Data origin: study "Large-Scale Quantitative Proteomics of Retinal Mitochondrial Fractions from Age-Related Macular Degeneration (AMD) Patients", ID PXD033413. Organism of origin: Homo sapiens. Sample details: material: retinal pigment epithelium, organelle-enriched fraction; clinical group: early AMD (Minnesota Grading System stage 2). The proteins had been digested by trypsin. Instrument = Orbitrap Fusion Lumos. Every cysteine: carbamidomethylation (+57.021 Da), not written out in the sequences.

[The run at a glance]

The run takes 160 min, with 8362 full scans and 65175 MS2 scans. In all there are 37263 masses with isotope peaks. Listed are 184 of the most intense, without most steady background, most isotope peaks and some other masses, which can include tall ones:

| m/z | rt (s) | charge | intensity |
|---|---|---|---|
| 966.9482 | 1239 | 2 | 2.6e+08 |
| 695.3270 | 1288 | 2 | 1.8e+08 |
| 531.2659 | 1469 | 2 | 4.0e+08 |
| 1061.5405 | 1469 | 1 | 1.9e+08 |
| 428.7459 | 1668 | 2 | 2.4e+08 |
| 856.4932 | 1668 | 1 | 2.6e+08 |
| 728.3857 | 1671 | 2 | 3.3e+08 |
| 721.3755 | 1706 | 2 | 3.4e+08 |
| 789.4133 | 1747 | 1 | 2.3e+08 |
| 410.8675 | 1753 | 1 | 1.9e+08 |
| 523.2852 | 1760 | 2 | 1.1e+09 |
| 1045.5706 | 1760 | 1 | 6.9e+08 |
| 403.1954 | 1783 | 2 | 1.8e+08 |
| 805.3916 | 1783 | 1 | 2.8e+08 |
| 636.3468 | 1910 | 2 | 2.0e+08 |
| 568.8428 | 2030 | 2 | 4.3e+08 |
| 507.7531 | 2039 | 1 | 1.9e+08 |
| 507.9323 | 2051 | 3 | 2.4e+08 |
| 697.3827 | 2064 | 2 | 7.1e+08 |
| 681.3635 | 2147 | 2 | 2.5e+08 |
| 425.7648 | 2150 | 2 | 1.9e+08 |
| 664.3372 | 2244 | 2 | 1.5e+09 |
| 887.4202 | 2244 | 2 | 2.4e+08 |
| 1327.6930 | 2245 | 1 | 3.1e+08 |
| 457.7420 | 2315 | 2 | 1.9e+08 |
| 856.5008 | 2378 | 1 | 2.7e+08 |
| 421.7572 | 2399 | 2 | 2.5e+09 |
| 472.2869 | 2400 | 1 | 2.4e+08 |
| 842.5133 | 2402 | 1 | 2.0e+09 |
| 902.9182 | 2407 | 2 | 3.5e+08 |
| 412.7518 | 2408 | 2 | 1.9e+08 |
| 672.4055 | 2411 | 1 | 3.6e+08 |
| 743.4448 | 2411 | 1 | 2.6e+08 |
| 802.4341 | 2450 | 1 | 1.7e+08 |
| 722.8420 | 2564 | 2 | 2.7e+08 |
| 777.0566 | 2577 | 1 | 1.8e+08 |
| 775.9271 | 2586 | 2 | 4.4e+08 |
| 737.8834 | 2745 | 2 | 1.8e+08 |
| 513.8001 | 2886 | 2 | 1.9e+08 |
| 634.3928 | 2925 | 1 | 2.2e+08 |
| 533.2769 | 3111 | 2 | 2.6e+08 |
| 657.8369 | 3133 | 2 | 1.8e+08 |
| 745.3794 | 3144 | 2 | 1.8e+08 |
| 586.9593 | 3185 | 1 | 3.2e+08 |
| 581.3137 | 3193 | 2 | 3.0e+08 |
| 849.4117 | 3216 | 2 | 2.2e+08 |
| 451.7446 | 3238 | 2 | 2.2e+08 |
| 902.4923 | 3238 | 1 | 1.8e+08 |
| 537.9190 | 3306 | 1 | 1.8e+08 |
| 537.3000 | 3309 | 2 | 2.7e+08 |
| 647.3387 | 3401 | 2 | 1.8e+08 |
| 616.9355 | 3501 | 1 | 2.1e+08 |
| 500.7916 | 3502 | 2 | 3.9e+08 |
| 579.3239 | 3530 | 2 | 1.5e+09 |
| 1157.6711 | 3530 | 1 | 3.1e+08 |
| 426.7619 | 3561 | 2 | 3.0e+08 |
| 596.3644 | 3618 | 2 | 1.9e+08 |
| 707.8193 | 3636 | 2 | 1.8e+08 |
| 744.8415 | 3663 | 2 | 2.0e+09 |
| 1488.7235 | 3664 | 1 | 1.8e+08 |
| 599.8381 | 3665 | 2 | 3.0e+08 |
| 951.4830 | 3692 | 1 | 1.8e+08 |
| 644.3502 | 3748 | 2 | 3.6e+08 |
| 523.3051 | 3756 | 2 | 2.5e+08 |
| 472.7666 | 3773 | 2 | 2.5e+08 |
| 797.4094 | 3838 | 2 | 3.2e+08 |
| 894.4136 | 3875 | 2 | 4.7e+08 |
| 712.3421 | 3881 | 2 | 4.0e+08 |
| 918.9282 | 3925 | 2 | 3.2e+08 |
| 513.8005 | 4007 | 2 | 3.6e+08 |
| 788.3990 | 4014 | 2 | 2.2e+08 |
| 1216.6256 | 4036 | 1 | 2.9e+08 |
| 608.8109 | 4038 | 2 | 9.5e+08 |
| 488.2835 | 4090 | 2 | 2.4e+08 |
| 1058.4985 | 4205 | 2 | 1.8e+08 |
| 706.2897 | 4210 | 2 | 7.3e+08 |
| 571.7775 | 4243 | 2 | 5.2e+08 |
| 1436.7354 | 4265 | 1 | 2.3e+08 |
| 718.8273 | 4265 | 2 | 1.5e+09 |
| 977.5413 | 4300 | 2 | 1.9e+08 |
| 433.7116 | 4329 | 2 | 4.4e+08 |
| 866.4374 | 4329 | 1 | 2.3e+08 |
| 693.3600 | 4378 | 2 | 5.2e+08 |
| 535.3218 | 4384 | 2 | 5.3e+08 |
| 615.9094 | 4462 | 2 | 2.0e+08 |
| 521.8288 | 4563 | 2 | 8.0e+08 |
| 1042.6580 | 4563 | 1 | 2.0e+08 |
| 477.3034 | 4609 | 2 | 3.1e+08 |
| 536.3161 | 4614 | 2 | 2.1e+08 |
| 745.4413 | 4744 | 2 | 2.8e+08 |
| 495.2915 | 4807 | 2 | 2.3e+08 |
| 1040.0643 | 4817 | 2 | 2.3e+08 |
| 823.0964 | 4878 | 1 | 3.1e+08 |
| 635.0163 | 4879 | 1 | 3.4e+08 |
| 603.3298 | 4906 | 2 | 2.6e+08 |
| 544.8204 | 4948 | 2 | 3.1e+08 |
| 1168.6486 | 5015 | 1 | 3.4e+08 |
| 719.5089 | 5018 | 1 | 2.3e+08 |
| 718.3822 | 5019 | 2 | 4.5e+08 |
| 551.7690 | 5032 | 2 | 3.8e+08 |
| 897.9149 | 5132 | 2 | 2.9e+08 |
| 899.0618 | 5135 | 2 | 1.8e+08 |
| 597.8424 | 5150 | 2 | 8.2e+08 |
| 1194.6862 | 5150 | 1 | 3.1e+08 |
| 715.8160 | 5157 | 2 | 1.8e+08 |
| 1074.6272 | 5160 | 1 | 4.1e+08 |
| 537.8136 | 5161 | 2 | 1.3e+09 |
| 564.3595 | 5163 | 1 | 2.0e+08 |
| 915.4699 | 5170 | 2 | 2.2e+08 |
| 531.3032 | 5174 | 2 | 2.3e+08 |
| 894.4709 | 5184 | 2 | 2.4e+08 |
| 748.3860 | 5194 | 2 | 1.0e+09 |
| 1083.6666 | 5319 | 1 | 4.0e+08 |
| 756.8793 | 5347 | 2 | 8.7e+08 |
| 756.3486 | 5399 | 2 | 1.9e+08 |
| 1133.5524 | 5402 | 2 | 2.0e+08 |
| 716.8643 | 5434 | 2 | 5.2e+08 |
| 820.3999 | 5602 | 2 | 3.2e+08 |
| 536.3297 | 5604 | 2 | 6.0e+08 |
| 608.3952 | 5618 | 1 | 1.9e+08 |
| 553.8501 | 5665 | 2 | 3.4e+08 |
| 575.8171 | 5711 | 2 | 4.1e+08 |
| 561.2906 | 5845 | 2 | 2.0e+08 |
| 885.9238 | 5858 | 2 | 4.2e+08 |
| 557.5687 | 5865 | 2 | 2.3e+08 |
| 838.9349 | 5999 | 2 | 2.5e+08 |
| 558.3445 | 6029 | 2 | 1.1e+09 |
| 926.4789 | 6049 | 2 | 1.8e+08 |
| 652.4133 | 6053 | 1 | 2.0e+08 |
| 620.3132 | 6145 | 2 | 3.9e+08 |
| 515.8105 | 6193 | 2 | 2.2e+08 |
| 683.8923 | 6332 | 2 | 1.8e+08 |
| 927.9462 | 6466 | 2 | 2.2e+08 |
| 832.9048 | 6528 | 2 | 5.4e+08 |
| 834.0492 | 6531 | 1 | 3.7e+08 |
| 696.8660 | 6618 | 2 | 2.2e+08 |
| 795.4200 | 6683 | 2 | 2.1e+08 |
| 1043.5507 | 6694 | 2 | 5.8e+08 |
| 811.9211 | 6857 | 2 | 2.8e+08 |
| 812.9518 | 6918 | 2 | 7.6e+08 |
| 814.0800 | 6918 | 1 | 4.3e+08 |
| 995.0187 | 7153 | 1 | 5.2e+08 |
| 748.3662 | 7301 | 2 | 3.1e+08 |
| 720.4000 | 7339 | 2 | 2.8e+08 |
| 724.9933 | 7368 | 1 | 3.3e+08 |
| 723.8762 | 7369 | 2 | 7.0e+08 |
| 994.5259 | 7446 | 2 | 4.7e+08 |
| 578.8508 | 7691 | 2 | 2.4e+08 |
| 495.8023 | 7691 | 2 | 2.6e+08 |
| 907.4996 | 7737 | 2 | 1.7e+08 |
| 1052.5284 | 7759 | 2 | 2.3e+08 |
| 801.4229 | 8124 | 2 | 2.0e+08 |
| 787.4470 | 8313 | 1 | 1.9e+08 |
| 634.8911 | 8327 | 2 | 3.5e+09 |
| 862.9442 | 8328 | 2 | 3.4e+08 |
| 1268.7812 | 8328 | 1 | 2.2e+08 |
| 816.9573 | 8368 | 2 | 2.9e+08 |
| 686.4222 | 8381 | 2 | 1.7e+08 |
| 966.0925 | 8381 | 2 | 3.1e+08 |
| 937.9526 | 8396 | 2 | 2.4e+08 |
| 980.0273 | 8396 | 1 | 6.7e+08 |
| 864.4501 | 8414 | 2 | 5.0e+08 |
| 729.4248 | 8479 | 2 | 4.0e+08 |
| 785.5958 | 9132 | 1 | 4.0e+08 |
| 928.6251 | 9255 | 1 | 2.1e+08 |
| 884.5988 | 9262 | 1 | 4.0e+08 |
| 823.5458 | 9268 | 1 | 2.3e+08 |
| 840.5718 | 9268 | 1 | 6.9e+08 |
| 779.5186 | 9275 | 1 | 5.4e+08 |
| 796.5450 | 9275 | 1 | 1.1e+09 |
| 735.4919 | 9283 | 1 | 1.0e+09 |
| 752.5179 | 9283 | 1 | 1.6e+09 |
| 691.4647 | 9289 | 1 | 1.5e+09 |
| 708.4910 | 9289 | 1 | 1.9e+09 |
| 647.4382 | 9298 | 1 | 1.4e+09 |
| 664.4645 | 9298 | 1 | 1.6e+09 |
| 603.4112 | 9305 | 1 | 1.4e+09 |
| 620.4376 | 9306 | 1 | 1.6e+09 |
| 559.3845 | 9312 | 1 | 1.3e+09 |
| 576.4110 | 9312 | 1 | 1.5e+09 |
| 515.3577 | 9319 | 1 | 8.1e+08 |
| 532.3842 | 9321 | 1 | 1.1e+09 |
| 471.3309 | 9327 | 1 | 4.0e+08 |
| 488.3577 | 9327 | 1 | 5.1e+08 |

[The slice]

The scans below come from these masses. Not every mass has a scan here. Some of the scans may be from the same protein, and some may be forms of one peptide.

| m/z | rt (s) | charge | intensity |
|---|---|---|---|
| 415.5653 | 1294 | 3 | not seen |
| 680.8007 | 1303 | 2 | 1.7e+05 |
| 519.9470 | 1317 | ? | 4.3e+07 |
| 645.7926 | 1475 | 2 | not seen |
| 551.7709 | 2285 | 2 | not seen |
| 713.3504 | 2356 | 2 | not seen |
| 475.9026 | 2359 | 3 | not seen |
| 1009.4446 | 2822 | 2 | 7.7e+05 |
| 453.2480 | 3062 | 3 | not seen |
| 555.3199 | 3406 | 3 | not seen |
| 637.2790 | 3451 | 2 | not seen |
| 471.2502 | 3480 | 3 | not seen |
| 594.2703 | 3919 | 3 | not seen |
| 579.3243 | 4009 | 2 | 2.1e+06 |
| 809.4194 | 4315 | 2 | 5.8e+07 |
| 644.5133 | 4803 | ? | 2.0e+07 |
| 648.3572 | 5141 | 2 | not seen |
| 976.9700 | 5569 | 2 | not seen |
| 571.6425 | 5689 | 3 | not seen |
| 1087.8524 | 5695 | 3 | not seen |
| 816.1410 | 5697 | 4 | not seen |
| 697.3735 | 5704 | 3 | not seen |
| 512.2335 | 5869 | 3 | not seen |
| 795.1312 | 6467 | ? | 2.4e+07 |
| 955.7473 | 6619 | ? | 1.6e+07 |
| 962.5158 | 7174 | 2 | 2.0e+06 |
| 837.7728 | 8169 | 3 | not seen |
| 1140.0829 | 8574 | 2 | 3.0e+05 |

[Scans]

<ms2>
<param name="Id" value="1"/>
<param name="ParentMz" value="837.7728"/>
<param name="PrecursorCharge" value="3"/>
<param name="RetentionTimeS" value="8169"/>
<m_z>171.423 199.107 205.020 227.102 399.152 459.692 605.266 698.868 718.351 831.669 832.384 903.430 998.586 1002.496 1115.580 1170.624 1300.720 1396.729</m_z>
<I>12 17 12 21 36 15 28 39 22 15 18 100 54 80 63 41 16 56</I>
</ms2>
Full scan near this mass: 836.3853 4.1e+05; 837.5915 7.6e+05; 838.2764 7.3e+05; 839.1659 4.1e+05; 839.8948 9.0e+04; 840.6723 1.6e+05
Matches:
1. [-17.0265]-QAAVDHINAVIPEGDPENTLLALK, fairly high
Source protein: Ras GTPase-activating-like protein IQGAP2 (IQGAP2, Q13576)
Identified fragments:
199.11,int. PE-CO
227.10,int. PE
399.15,int. PEGD
605.27,b6
698.87,y13(2+)
718.35,b7
903.43,b9
998.59,y9
1002.50,b10
1115.58,b11
1170.62,y11
1396.73,y13

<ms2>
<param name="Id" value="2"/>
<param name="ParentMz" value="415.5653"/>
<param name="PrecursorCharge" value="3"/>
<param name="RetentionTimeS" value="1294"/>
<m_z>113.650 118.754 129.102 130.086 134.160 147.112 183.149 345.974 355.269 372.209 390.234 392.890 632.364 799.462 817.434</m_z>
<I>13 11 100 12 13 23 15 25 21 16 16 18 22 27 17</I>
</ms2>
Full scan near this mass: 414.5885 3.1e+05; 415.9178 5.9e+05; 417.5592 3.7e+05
Matches:
1. KVAEGQELKDK, fairly high
Source protein: Delta(14)-sterol reductase TM7SF2 (TM7SF2, O76062)
Identified fragments:
129.10,y1-H2O
130.09,y1-NH3
147.11,y1
390.23,y3
632.36,y5
817.43,y7

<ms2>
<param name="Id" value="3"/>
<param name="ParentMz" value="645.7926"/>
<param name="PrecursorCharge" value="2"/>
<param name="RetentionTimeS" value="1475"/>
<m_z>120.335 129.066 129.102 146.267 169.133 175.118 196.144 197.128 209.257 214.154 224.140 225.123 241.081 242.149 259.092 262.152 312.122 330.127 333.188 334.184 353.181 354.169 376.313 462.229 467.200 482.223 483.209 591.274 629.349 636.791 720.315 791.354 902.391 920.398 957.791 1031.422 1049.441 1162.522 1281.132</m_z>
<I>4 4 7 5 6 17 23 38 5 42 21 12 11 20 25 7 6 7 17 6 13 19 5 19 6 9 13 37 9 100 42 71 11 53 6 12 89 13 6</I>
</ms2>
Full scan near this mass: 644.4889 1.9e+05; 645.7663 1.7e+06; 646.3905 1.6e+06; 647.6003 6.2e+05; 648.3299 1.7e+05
Matches:
1. QLEEAEEEASR, high
Source protein: Myosin-14 (MYH14, Q7Z406)
Identified fragments:
175.12,y1
214.15,a2
224.14,b2-H2O
225.12,b2-NH3
241.08,int. EE-H2O
242.15,b2
259.09,int. EE
262.15,y2
312.12,int. EEA-H2O
330.13,int. EEA
333.19,y3
353.18,b3-H2O
354.17,b3-NH3
462.23,y4
482.22,b4-H2O
483.21,b4-NH3
591.27,y5
636.79,precursor-H2O(2+)
720.32,y6
791.35,y7
902.39,y8-H2O
920.40,y8
1031.42,y9-H2O
1049.44,y9
1162.52,y10

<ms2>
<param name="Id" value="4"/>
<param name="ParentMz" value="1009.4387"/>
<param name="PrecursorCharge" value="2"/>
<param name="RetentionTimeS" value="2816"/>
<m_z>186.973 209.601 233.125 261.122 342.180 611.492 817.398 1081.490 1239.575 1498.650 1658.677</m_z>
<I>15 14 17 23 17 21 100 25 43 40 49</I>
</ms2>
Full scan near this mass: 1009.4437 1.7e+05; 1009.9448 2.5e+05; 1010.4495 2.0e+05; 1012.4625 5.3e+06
Matches:
1. YPVCGSDGTTYPSGCQLR, fairly high
Source protein: Insulin-like growth factor-binding protein 7 (IGFBP7, Q16270)
Identified fragments:
233.13,a2
261.12,b2
342.18,b3-H2O
817.40,y7
1081.49,y9
1239.58,y11
1498.65,y14
1658.68,y15

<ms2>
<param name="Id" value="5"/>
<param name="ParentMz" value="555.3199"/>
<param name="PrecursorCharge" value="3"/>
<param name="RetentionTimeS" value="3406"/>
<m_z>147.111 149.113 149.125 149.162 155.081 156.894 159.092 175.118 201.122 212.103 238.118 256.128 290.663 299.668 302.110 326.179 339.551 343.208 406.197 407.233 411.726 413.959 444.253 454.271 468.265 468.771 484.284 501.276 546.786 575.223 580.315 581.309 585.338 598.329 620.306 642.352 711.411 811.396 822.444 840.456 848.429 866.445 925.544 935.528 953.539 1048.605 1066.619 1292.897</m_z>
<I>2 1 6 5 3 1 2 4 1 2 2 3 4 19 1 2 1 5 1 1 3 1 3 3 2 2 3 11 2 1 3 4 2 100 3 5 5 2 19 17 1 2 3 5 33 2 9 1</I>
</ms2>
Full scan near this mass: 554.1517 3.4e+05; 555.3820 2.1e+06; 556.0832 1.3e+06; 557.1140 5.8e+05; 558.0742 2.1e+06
Matches:
1. KGQGLTGPTLLPGTPAR, high
Source protein: Peroxisomal bifunctional enzyme (EHHADH, Q08426)
Identified fragments:
155.08,int. GP
175.12,y1
238.12,int. TGP-H2O
256.13,int. TGP
290.66,y6-H2O(2+)
299.67,y6(2+)
326.18,y3-NH3
343.21,y3
411.73,b9-H2O(2+)
444.25,y4
454.27,y9-H2O(2+)
468.27,b10-H2O(2+)
468.77,b10-H2O(2+) 13C
484.28,b5
501.28,y5
580.32,y6-H2O
581.31,y6-NH3
585.34,b6
598.33,y6
642.35,b7
711.41,y7
822.44,b9-H2O
840.46,b9
925.54,y9
935.53,b10-H2O
953.54,b10
1048.61,b11-H2O
1066.62,b11

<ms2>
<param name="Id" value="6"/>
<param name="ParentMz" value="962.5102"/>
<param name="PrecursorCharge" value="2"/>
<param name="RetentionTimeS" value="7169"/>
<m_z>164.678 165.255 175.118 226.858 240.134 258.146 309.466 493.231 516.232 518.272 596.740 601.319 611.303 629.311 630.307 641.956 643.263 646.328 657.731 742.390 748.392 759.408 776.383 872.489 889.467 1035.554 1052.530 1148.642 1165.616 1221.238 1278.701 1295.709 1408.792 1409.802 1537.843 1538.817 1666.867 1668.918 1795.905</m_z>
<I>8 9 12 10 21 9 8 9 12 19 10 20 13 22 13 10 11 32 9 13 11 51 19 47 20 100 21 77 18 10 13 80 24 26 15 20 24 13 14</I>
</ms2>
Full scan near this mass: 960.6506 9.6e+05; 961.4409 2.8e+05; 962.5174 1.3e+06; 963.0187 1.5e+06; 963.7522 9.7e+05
Matches:
1. KEEELFLYLLQSGQAR, high
Source protein: Peroxisomal bifunctional enzyme (EHHADH, Q08426)
Identified fragments:
175.12,y1
240.13,b2-H2O
258.15,b2
516.23,b4
518.27,y5
601.32,a5
611.30,b5-H2O
629.31,b5
646.33,y6
742.39,y7-NH3
748.39,a6
759.41,y7
776.38,b6
872.49,y8
889.47,b7
1035.55,y9
1052.53,b8
1148.64,y10
1165.62,b9
1278.70,b10
1295.71,y11
1408.79,y12
1409.80,y12 13C
1537.84,y13
1666.87,y14
1795.91,y15

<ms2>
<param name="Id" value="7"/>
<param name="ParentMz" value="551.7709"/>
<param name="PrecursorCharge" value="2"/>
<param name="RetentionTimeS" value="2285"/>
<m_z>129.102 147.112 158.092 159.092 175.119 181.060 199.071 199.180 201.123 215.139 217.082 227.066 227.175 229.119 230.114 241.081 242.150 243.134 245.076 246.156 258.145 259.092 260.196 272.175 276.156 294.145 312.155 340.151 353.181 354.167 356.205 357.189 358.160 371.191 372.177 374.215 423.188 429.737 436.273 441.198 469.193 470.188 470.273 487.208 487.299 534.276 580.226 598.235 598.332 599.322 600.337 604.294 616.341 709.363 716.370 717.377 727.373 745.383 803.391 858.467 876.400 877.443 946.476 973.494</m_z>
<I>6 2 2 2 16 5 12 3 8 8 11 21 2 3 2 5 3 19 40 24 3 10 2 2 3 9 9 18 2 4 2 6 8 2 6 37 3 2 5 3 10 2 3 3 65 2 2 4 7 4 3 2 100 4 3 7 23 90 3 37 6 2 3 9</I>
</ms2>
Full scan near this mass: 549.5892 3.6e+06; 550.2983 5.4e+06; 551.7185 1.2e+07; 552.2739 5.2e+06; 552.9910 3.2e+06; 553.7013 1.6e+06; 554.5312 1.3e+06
Matches:
1. EDLEELQAR, high
Source protein: NADH-cytochrome b5 reductase 1 (CYB5R1, Q9UHQ9)
Identified fragments:
158.09,y1-NH3
175.12,y1
201.12,int. DL-CO
215.14,int. LE-CO
217.08,a2
227.07,b2-H2O
229.12,int. DL
241.08,int. EE-H2O
242.15,int. LQ
243.13,int. LE
245.08,b2
246.16,y2
259.09,int. EE
340.15,b3-H2O
353.18,int. ELQ-H2O
354.17,int. LEE-H2O
356.21,y3-H2O
357.19,y3-NH3
358.16,b3
371.19,int. ELQ
372.18,int. LEE
374.22,y3
429.74,y7(2+)
469.19,b4-H2O
470.27,y4-NH3
487.21,b4
487.30,y4
598.24,b5-H2O
598.33,y5-H2O
616.34,y5
727.37,y6-H2O
745.38,y6
858.47,y7
973.49,y8

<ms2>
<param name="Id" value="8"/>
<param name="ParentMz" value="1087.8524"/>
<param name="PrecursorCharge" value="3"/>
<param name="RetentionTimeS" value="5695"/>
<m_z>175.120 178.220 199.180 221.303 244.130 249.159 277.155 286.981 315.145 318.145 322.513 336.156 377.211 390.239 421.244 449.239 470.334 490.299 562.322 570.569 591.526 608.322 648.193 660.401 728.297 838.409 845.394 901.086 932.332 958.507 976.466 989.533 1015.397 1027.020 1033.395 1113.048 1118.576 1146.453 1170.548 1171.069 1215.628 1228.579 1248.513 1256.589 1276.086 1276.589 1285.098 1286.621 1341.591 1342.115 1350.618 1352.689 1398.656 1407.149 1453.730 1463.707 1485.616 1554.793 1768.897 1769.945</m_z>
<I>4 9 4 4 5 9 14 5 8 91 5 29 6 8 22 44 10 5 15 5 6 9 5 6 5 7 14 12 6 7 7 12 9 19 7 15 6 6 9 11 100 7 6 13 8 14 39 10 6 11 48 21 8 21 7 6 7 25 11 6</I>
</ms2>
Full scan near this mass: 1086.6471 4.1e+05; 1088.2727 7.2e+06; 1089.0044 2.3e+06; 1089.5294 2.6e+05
Matches:
1. ATYLIMGGDDGDHFTITTHPESNQGILTTR, high
Source protein: Cadherin-3 (CDH3, P22223)
Identified fragments:
175.12,y1
249.16,int. YL-CO
277.16,int. YL
318.15,b3-H2O
336.16,b3
377.21,y3
390.24,int. YLI
421.24,a4
449.24,b4
490.30,y4
562.32,b5
608.32,y11(2+)
660.40,y6
845.39,b16-H2O(2+)
958.51,y17(2+)
989.53,y9
1027.02,y18(2+)
1113.05,y20(2+)
1118.58,y10
1170.55,y21(2+)
1215.63,y11
1256.59,y23(2+)
1276.09,y24-H2O(2+)
1276.59,y24-NH3(2+)
1285.10,y24(2+)
1341.59,y25-H2O(2+)
1342.12,y25-NH3(2+)
1350.62,y25(2+)
1352.69,y12
1398.66,y26-NH3(2+)
1407.15,y26(2+)
1453.73,y13
1463.71,y27(2+)
1554.79,y14
1768.90,y16

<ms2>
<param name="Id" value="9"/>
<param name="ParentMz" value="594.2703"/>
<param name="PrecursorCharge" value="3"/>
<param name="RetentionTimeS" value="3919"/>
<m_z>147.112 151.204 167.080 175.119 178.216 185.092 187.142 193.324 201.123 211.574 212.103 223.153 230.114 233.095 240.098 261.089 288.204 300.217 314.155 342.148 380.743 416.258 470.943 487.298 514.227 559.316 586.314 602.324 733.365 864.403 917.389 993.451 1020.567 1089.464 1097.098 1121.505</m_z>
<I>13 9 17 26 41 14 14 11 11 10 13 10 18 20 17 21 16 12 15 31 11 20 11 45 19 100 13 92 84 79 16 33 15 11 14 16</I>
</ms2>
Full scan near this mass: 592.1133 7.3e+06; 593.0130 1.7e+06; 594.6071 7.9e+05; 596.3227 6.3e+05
Matches:
1. EMVATQQEMMDAQLR, high
Source protein: NADH dehydrogenase [ubiquinone] 1 beta subcomplex subunit 7 (NDUFB7, P17568)
Identified fragments:
175.12,y1
212.10,int. TQ-H2O
230.11,int. TQ
233.10,a2
261.09,b2
288.20,y2
342.15,b3-H2O
416.26,y3
487.30,y4
514.23,b5-H2O
602.32,y5
733.37,y6
864.40,y7
917.39,b8
993.45,y8
1121.51,y9

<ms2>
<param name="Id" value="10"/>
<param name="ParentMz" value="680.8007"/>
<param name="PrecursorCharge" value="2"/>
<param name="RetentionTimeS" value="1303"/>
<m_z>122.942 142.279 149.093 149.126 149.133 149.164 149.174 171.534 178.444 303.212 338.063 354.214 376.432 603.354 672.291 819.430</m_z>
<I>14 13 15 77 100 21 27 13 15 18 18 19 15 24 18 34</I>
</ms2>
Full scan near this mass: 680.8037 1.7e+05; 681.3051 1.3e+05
Matches:
1. [-17.0265]-QGDEESENSVKR, fairly high
Source protein: Adenylate cyclase type 9 (ADCY9, O60503)
Identified fragments:
303.21,y2
603.35,y5
672.29,precursor-NH3(2+)
819.43,y7

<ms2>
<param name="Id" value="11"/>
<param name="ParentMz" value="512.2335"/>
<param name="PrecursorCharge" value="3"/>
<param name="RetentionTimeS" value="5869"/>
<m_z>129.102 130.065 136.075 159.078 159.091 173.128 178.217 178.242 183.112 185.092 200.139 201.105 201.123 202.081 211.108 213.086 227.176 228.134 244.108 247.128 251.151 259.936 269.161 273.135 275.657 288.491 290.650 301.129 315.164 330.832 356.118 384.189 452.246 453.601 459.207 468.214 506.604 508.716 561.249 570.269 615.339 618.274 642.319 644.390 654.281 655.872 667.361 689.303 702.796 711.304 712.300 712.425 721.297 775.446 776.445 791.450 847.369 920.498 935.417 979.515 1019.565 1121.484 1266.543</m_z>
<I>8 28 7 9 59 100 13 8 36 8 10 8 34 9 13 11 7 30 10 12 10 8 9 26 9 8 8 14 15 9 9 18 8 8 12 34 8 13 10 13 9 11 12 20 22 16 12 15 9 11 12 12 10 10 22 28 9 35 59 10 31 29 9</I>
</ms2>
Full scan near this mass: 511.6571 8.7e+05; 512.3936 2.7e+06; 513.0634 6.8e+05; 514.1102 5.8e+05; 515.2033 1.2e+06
Matches:
1. LNWGEPMHWHLD, high
Source protein: NADH dehydrogenase [ubiquinone] 1 beta subcomplex subunit 8, mitochondrial (NDUFB8, O95169)
Identified fragments:
159.09,W immonium
200.14,a2
211.11,b2-NH3
228.13,b2
247.13,y2
384.19,y3
459.21,y7-H2O(2+)
468.21,y7(2+)
561.25,y9(2+)
570.27,y4
654.28,y10(2+)
702.80,y11-NH3(2+)
711.30,y11(2+)
935.42,y7
1121.48,y9

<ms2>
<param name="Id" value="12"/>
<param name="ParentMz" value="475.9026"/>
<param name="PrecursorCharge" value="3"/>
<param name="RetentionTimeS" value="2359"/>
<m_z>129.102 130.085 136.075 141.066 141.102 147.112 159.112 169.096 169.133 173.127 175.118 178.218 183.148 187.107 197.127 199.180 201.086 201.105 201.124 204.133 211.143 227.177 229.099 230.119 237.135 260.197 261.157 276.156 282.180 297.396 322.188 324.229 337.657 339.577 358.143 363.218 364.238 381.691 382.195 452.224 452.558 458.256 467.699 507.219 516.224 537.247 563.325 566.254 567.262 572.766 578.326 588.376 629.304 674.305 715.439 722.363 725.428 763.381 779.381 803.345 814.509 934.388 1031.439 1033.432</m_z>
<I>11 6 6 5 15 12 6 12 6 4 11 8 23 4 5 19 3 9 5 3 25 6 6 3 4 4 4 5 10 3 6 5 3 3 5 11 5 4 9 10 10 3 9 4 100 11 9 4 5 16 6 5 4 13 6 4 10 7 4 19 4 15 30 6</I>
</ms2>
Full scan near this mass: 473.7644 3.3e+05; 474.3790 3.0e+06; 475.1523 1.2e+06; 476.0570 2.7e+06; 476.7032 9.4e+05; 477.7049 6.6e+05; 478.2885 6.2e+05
Matches:
1. APLIPMEHCTTR, high
Source protein: SPARC (SPARC, P09486)
Identified fragments:
141.10,a2
169.10,b2
175.12,y1
183.15,int. PL-CO
199.18,int. LI-CO
201.11,int. PM-CO
211.14,int. PL
227.18,int. LI
229.10,int. PM
282.18,b3
324.23,int. PLI
337.66,y5(2+)
358.14,int. PME
452.22,y11(3+)
452.56,y11(3+) 13C
467.70,y7(2+)
507.22,y8-H2O(2+)
516.22,y8(2+)
537.25,y4
572.77,y9(2+)
629.30,y10(2+)
674.31,y5
803.35,y6
934.39,y7
1031.44,y8

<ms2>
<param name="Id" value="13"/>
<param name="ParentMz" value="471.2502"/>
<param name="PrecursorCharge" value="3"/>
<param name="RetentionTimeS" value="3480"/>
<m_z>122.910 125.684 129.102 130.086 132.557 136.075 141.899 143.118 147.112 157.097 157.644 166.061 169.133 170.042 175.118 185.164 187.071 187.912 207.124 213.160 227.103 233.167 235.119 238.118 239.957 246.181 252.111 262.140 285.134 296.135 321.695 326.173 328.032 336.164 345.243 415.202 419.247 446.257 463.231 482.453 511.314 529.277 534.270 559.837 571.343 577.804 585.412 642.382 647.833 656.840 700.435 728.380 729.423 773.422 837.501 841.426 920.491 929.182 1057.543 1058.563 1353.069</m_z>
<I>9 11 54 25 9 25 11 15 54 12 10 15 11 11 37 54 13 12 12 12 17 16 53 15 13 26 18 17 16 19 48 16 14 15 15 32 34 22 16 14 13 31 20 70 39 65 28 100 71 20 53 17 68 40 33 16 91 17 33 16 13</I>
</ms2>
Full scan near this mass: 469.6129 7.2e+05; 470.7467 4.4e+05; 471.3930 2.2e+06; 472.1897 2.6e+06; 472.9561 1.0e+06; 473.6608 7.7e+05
Matches:
1. VGTPHFMAPEVVK, high
Source protein: Peripheral plasma membrane protein CASK (CASK, O14936)
Identified fragments:
129.10,a2
130.09,y1-NH3
147.11,y1
157.10,b2
207.12,int. PH-CO
227.10,int. PE
235.12,int. PH
246.18,y2
285.13,int. HF
321.70,y6(2+)
326.17,int. PEV
336.16,int. TPH
529.28,y9(2+)
571.34,y5
577.80,y10(2+)
642.38,y6
647.83,y12-H2O(2+)
656.84,y12(2+)
773.42,y7
920.49,y8
1057.54,y9

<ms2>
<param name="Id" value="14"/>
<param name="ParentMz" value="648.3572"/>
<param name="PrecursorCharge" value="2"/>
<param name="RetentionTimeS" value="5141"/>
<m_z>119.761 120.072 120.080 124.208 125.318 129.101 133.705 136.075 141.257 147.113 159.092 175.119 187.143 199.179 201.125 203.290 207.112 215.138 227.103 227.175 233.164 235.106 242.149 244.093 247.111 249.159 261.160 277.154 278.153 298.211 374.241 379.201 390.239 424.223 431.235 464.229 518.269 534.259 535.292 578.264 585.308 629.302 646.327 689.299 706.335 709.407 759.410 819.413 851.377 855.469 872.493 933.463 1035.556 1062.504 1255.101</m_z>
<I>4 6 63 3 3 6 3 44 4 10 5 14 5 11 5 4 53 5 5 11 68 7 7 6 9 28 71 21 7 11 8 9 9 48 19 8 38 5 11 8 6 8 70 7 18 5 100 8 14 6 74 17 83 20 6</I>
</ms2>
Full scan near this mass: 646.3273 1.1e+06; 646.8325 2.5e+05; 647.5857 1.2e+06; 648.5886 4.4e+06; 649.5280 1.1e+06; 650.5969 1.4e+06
Against scan 6, the neutral mass is about 628.31 Da lighter. The peaks in common include that scan's y1, y5, y6, y7, y8 and y9. Moved by the same mass: that scan's b7 to 261.16 (b2 here), b8 to 424.22 (b3 here).
Matches:
1. FLYLLQSGQAR, high
Source protein: Peroxisomal bifunctional enzyme (EHHADH, Q08426)
Identified fragments:
120.08,F immonium
136.08,Y immonium
175.12,y1
199.18,int. LL-CO
227.18,int. LL
233.16,a2
242.15,int. LQ
249.16,int. LY-CO
261.16,b2
277.15,int. LY
390.24,int. LYL
424.22,b3
431.24,y4
518.27,y5
629.30,y6-NH3
646.33,y6
759.41,y7
855.47,y8-NH3
872.49,y8
1035.56,y9

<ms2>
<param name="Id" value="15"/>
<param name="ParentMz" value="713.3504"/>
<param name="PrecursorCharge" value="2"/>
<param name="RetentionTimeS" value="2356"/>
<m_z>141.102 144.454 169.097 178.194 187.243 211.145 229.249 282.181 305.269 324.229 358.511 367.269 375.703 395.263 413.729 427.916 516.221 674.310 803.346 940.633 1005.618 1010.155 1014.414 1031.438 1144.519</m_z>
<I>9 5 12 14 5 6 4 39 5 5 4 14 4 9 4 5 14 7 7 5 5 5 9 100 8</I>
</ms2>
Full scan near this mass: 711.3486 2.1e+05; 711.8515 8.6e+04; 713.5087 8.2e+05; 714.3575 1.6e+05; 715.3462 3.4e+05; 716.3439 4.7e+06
Same neutral mass as scan 12, at another charge and at about the same time. The peaks in common include that scan's b2, b3, y5, y6, y8 and y8(2+).
Matches:
1. APLIPMEHCTTR, fairly high
Source protein: SPARC (SPARC, P09486)
Identified fragments:
141.10,a2
169.10,b2
211.15,int. PL
282.18,b3
324.23,int. PLI
367.27,a4
395.26,b4
516.22,y8(2+)
674.31,y5
803.35,y6
1014.41,y8-NH3
1031.44,y8
1144.52,y9

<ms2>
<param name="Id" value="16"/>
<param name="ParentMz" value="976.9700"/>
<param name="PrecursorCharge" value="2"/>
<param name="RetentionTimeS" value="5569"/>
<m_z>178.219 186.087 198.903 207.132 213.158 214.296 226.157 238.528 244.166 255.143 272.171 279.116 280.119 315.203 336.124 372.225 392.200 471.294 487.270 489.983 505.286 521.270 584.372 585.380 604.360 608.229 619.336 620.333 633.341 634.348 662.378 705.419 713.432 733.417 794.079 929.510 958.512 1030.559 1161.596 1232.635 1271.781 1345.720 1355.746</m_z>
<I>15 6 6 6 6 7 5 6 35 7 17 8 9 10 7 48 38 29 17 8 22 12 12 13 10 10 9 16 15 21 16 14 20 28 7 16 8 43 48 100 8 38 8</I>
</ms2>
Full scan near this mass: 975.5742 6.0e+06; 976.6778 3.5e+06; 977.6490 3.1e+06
Matches:
1. YDGSGQIAMTTN[+0.9840]LLSQPR, high
Source protein: Low-density lipoprotein receptor-related protein 2 (LRP2, P98164)
Identified fragments:
186.09,int. GQ
255.14,y2-NH3
272.17,y2
336.12,b3
487.27,y4
608.23,b6
713.43,y6
929.51,y8
1030.56,y9
1161.60,y10
1232.64,y11
1345.72,y12

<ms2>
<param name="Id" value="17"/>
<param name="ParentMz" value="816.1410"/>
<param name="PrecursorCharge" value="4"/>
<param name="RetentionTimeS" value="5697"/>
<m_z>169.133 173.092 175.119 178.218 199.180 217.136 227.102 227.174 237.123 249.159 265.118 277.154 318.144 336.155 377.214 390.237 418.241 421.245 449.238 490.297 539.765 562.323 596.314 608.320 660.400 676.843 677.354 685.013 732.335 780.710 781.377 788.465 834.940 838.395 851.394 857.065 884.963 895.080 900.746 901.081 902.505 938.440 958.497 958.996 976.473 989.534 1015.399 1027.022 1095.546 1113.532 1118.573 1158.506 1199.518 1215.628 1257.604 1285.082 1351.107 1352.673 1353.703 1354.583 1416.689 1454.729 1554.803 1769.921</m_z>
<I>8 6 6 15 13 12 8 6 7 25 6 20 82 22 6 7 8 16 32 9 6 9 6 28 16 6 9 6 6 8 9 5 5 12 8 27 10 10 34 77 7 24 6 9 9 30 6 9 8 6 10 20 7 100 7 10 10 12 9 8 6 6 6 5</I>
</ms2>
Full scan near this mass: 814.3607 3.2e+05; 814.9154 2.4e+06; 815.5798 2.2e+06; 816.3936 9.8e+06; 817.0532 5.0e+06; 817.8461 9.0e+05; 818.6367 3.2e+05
Same neutral mass as scan 8, in a different charge state and at about the same time. Shared peaks include scan 8's y9, y10, y11, y11(2+), y12, y17(2+), y18(2+) and y24(2+).
Matches:
1. ATYLIMGGDDGDHFTITTHPESNQGILTTR, high
Source protein: Cadherin-3 (CDH3, P22223)
Identified fragments:
173.09,b2
175.12,y1
199.18,int. LI-CO
227.10,int. PE
227.17,int. LI
237.12,int. TY-CO
249.16,int. YL-CO
265.12,int. TY
277.15,int. YL
318.14,b3-H2O
336.16,b3
377.21,y3
390.24,int. YLI
421.25,a4
449.24,b4
490.30,y4
562.32,b5
608.32,y11(2+)
660.40,y6
676.84,y12(2+)
685.01,y18(3+)
780.71,y21(3+)
788.47,y7
857.07,y24(3+)
884.96,y16(2+)
900.75,y25(3+)
901.08,y25(3+) 13C
902.51,y8
938.44,y26(3+)
958.50,y17(2+)
959.00,y17(2+) 13C
989.53,y9
1027.02,y18(2+)
1118.57,y10
1215.63,y11
1285.08,y24(2+)
1352.67,y12

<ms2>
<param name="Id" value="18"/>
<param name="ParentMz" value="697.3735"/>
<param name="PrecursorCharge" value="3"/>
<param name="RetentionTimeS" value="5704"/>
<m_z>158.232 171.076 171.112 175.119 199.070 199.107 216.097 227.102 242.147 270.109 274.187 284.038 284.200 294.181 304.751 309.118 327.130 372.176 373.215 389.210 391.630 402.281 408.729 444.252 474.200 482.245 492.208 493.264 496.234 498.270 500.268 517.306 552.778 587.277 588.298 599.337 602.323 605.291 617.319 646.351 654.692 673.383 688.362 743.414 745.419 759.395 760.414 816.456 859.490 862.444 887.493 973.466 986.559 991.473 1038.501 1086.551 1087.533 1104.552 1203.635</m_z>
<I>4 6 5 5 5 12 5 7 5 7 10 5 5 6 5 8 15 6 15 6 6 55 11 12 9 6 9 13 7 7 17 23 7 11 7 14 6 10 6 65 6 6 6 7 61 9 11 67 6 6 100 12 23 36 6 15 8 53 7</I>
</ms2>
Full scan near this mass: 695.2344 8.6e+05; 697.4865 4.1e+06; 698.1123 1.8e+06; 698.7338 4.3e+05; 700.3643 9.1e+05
Matches:
1. ESQFLKEELVAAVEDVRK, high
Source protein: Catenin alpha-1 (CTNNA1, P35221)
Identified fragments:
171.11,int. VA
199.07,b2-H2O
216.10,int. SQ
327.13,b3-H2O
372.18,int. EEL
373.22,y6(2+)
402.28,y3
408.73,y7(2+)
444.25,y8(2+)
474.20,b4-H2O
492.21,b4
496.23,b8(2+)
500.27,int. LKEE
517.31,y4
552.78,b9(2+)
587.28,b5-H2O
602.32,b10(2+)
605.29,b5
646.35,y5
743.41,y13(2+)
745.42,y6
816.46,y7
887.49,y8
973.47,b8-H2O
986.56,y9
991.47,b8
1086.55,b9-H2O
1087.53,b9-NH3
1104.55,b9
1203.64,b10

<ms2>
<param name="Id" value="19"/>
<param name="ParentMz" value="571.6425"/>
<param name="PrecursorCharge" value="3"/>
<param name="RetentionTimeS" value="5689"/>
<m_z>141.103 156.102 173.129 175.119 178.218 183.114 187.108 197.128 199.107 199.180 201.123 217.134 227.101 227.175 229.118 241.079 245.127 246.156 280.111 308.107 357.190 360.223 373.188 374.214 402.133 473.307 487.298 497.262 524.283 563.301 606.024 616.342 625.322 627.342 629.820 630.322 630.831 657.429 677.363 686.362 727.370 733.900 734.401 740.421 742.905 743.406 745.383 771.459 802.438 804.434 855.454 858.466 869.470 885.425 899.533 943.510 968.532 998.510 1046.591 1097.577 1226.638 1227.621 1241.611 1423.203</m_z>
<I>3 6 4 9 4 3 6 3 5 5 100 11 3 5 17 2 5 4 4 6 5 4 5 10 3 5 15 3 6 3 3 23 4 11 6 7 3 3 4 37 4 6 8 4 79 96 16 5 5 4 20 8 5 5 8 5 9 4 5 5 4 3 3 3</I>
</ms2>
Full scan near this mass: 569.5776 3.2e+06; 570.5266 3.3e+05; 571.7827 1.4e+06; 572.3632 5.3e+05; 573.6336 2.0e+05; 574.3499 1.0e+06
Compared with scan 7, the neutral mass is about 610.38 Da heavier. Recurring here: that scan's y1, y2, y3, y4, y5, y6 and y7. Moved by the same mass: that scan's b2 to 855.45 (b7 here), b3 to 968.53 (b8 here), b4 to 1097.58 (b9 here).
Matches:
1. DIILREDLEELQAR, high
Source protein: NADH-cytochrome b5 reductase 1 (CYB5R1, Q9UHQ9)
Identified fragments:
175.12,y1
199.18,int. II-CO
201.12,a2
227.18,int. II
229.12,b2
246.16,y2
357.19,y3-NH3
374.21,y3
487.30,y4
616.34,y5
629.82,y10(2+)
630.32,y10(2+) 13C
677.36,y11-H2O(2+)
686.36,y11(2+)
727.37,y6-H2O
733.90,y12-H2O(2+)
734.40,y12-H2O(2+) 13C
740.42,b6
742.91,y12(2+)
743.41,y12(2+) 13C
745.38,y6
855.45,b7
858.47,y7
968.53,b8
1097.58,b9
1226.64,b10
1241.61,y10-NH3

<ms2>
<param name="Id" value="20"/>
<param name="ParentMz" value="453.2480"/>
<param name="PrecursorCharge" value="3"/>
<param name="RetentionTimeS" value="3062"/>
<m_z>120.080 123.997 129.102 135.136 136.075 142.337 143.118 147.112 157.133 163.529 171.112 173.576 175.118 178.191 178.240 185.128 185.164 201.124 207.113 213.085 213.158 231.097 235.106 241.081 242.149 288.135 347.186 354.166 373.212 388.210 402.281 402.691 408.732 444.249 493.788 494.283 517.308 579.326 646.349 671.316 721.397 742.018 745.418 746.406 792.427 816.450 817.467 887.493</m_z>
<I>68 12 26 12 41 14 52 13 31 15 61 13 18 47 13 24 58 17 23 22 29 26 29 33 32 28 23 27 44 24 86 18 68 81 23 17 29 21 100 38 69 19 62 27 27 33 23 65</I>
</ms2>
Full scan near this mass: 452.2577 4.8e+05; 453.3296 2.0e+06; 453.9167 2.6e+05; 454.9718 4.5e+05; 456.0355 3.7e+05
Relative to scan 18, this peptide measures about 732.38 Da lighter. Shared peaks include that scan's y4, y5, y6, y6(2+), y7, y7(2+), y8 and y8(2+).
Matches:
1. EELVAAVEDVRK, high
Source protein: Catenin alpha-1 (CTNNA1, P35221) (or a close relative)
Identified fragments:
129.10,y1-H2O
143.12,int. VA-CO
147.11,y1
171.11,int. VA
185.16,int. LV-CO
213.16,int. LV
231.10,a2
241.08,b2-H2O
242.15,int. VAA
354.17,b3-H2O
373.21,y6(2+)
402.28,y3
408.73,y7(2+)
444.25,y8(2+)
493.79,y9(2+)
517.31,y4
646.35,y5
745.42,y6
816.45,y7
887.49,y8

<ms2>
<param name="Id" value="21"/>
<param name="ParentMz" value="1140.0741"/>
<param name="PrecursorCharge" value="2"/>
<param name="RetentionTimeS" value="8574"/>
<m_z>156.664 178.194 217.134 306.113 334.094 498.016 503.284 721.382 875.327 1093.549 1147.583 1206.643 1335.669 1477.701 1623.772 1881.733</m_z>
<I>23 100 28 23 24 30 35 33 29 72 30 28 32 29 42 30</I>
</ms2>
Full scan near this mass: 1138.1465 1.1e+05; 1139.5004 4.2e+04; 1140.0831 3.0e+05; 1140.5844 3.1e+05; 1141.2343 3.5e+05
Matches:
1. EAPFVLEASEIGSDLFAGVEAK, low
Source protein: Beta-tectorin (TECTB, Q96PL2), if the peptide is right
Identified fragments:
503.28,y5
721.38,y7
1093.55,y11
1206.64,y12
1335.67,y13

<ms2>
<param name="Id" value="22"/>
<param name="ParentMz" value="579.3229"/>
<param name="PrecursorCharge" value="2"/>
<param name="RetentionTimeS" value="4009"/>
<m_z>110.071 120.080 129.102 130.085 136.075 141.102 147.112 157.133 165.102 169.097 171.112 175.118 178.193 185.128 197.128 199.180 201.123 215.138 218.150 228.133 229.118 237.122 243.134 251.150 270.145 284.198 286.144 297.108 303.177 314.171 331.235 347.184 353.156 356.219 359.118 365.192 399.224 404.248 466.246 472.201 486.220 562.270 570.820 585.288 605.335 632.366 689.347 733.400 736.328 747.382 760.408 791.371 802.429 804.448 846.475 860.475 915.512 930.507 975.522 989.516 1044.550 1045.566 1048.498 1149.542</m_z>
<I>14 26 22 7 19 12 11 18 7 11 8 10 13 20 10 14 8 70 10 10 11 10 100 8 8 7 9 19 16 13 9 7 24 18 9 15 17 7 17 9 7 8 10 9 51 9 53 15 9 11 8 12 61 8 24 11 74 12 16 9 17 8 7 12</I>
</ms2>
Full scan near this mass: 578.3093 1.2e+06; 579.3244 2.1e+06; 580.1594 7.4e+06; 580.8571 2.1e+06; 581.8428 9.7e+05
Matches:
1. LEIINEDIAK, high
Source protein: Protein disulfide-isomerase A6 (PDIA6, Q15084)
Identified fragments:
129.10,y1-H2O
130.09,y1-NH3
147.11,y1
157.13,int. IA-CO
185.13,int. IA
201.12,y2-NH3
215.14,a2
218.15,y2
228.13,int. IN
229.12,int. DI
243.13,b2
331.24,y3
356.22,b3
359.12,int. NED
472.20,int. INED
689.35,y6
802.43,y7
915.51,y8
1044.55,y9

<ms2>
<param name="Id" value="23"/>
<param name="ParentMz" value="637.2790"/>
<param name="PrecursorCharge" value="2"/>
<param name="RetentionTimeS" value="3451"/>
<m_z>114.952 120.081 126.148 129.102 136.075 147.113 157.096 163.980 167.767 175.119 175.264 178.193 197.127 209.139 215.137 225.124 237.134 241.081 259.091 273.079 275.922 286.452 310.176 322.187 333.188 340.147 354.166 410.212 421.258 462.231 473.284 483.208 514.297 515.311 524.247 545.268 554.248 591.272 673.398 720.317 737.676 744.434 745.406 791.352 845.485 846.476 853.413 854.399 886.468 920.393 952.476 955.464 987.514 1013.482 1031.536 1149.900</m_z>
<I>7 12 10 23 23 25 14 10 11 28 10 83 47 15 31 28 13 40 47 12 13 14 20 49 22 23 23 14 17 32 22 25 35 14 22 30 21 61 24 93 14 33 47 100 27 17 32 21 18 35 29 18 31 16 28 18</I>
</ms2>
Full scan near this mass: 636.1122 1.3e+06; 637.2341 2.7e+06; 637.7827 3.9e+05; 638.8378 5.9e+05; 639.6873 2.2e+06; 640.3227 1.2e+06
Against scan 3, the neutral mass is about 17.03 Da lighter. Recurring here: scan 3's y1, y3, y4, y5, y6, y7 and y8. Shifted by that mass: scan 3's b2 to 225.12.
Matches:
1. [-17.0265]-QLEEAEEEASR, high
Source protein: Myosin-14 (MYH14, Q7Z406)
Identified fragments:
175.12,y1
197.13,a2
225.12,b2
333.19,y3
354.17,b3
462.23,y4
483.21,b4
554.25,b5
591.27,y5
720.32,y6
791.35,y7
920.39,y8

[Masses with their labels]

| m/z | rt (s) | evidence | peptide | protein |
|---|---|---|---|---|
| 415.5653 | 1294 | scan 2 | KVAEGQELKDK | TM7SF2 |
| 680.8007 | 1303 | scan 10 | [-17.0265]-QGDEESENSVKR | ADCY9 |
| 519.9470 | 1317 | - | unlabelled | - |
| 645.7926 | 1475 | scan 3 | QLEEAEEEASR | MYH14 |
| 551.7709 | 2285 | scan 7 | EDLEELQAR | CYB5R1 |
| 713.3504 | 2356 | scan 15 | APLIPMEHCTTR | SPARC |
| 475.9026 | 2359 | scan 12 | APLIPMEHCTTR | SPARC |
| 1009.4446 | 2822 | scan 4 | YPVCGSDGTTYPSGCQLR | IGFBP7 |
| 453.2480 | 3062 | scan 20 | EELVAAVEDVRK | CTNNA1 (or a close relative) |
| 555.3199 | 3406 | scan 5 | KGQGLTGPTLLPGTPAR | EHHADH |
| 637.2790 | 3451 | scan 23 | [-17.0265]-QLEEAEEEASR | MYH14 |
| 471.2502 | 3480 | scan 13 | VGTPHFMAPEVVK | CASK |
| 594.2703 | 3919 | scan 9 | EMVATQQEMMDAQLR | NDUFB7 |
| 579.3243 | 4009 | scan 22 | LEIINEDIAK | PDIA6 |
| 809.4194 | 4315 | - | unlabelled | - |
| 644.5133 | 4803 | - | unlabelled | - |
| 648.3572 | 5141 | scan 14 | FLYLLQSGQAR | EHHADH |
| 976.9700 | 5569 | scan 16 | YDGSGQIAMTTN[+0.9840]LLSQPR | LRP2 |
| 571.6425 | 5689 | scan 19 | DIILREDLEELQAR | CYB5R1 |
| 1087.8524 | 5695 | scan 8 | ATYLIMGGDDGDHFTITTHPESNQGILTTR | CDH3 |
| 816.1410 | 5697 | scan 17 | ATYLIMGGDDGDHFTITTHPESNQGILTTR | CDH3 |
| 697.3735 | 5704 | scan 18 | ESQFLKEELVAAVEDVRK | CTNNA1 |
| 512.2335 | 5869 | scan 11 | LNWGEPMHWHLD | NDUFB8 |
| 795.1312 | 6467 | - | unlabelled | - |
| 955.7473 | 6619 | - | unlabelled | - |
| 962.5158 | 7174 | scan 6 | KEEELFLYLLQSGQAR | EHHADH |
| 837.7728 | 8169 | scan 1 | [-17.0265]-QAAVDHINAVIPEGDPENTLLALK | IQGAP2 |
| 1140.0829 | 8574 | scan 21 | EAPFVLEASEIGSDLFAGVEAK (uncertain) | TECTB, if the peptide is right |

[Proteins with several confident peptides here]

- Scans 5, 6 and 14: 3 peptides of Peroxisomal bifunctional enzyme (EHHADH, Q08426). These scans cover residues 251-266 and 535-551 of its 723 residues.
- Scans 7 and 19: 2 peptides of NADH-cytochrome b5 reductase 1 (CYB5R1, Q9UHQ9). These scans cover residues 219-232 of its 305 residues.
- Scans 18 and 20: 2 peptides of Catenin alpha-1 (CTNNA1, P35221). These scans cover residues 82-99 of its 906 residues. 1 of the peptides could also come from a close relative.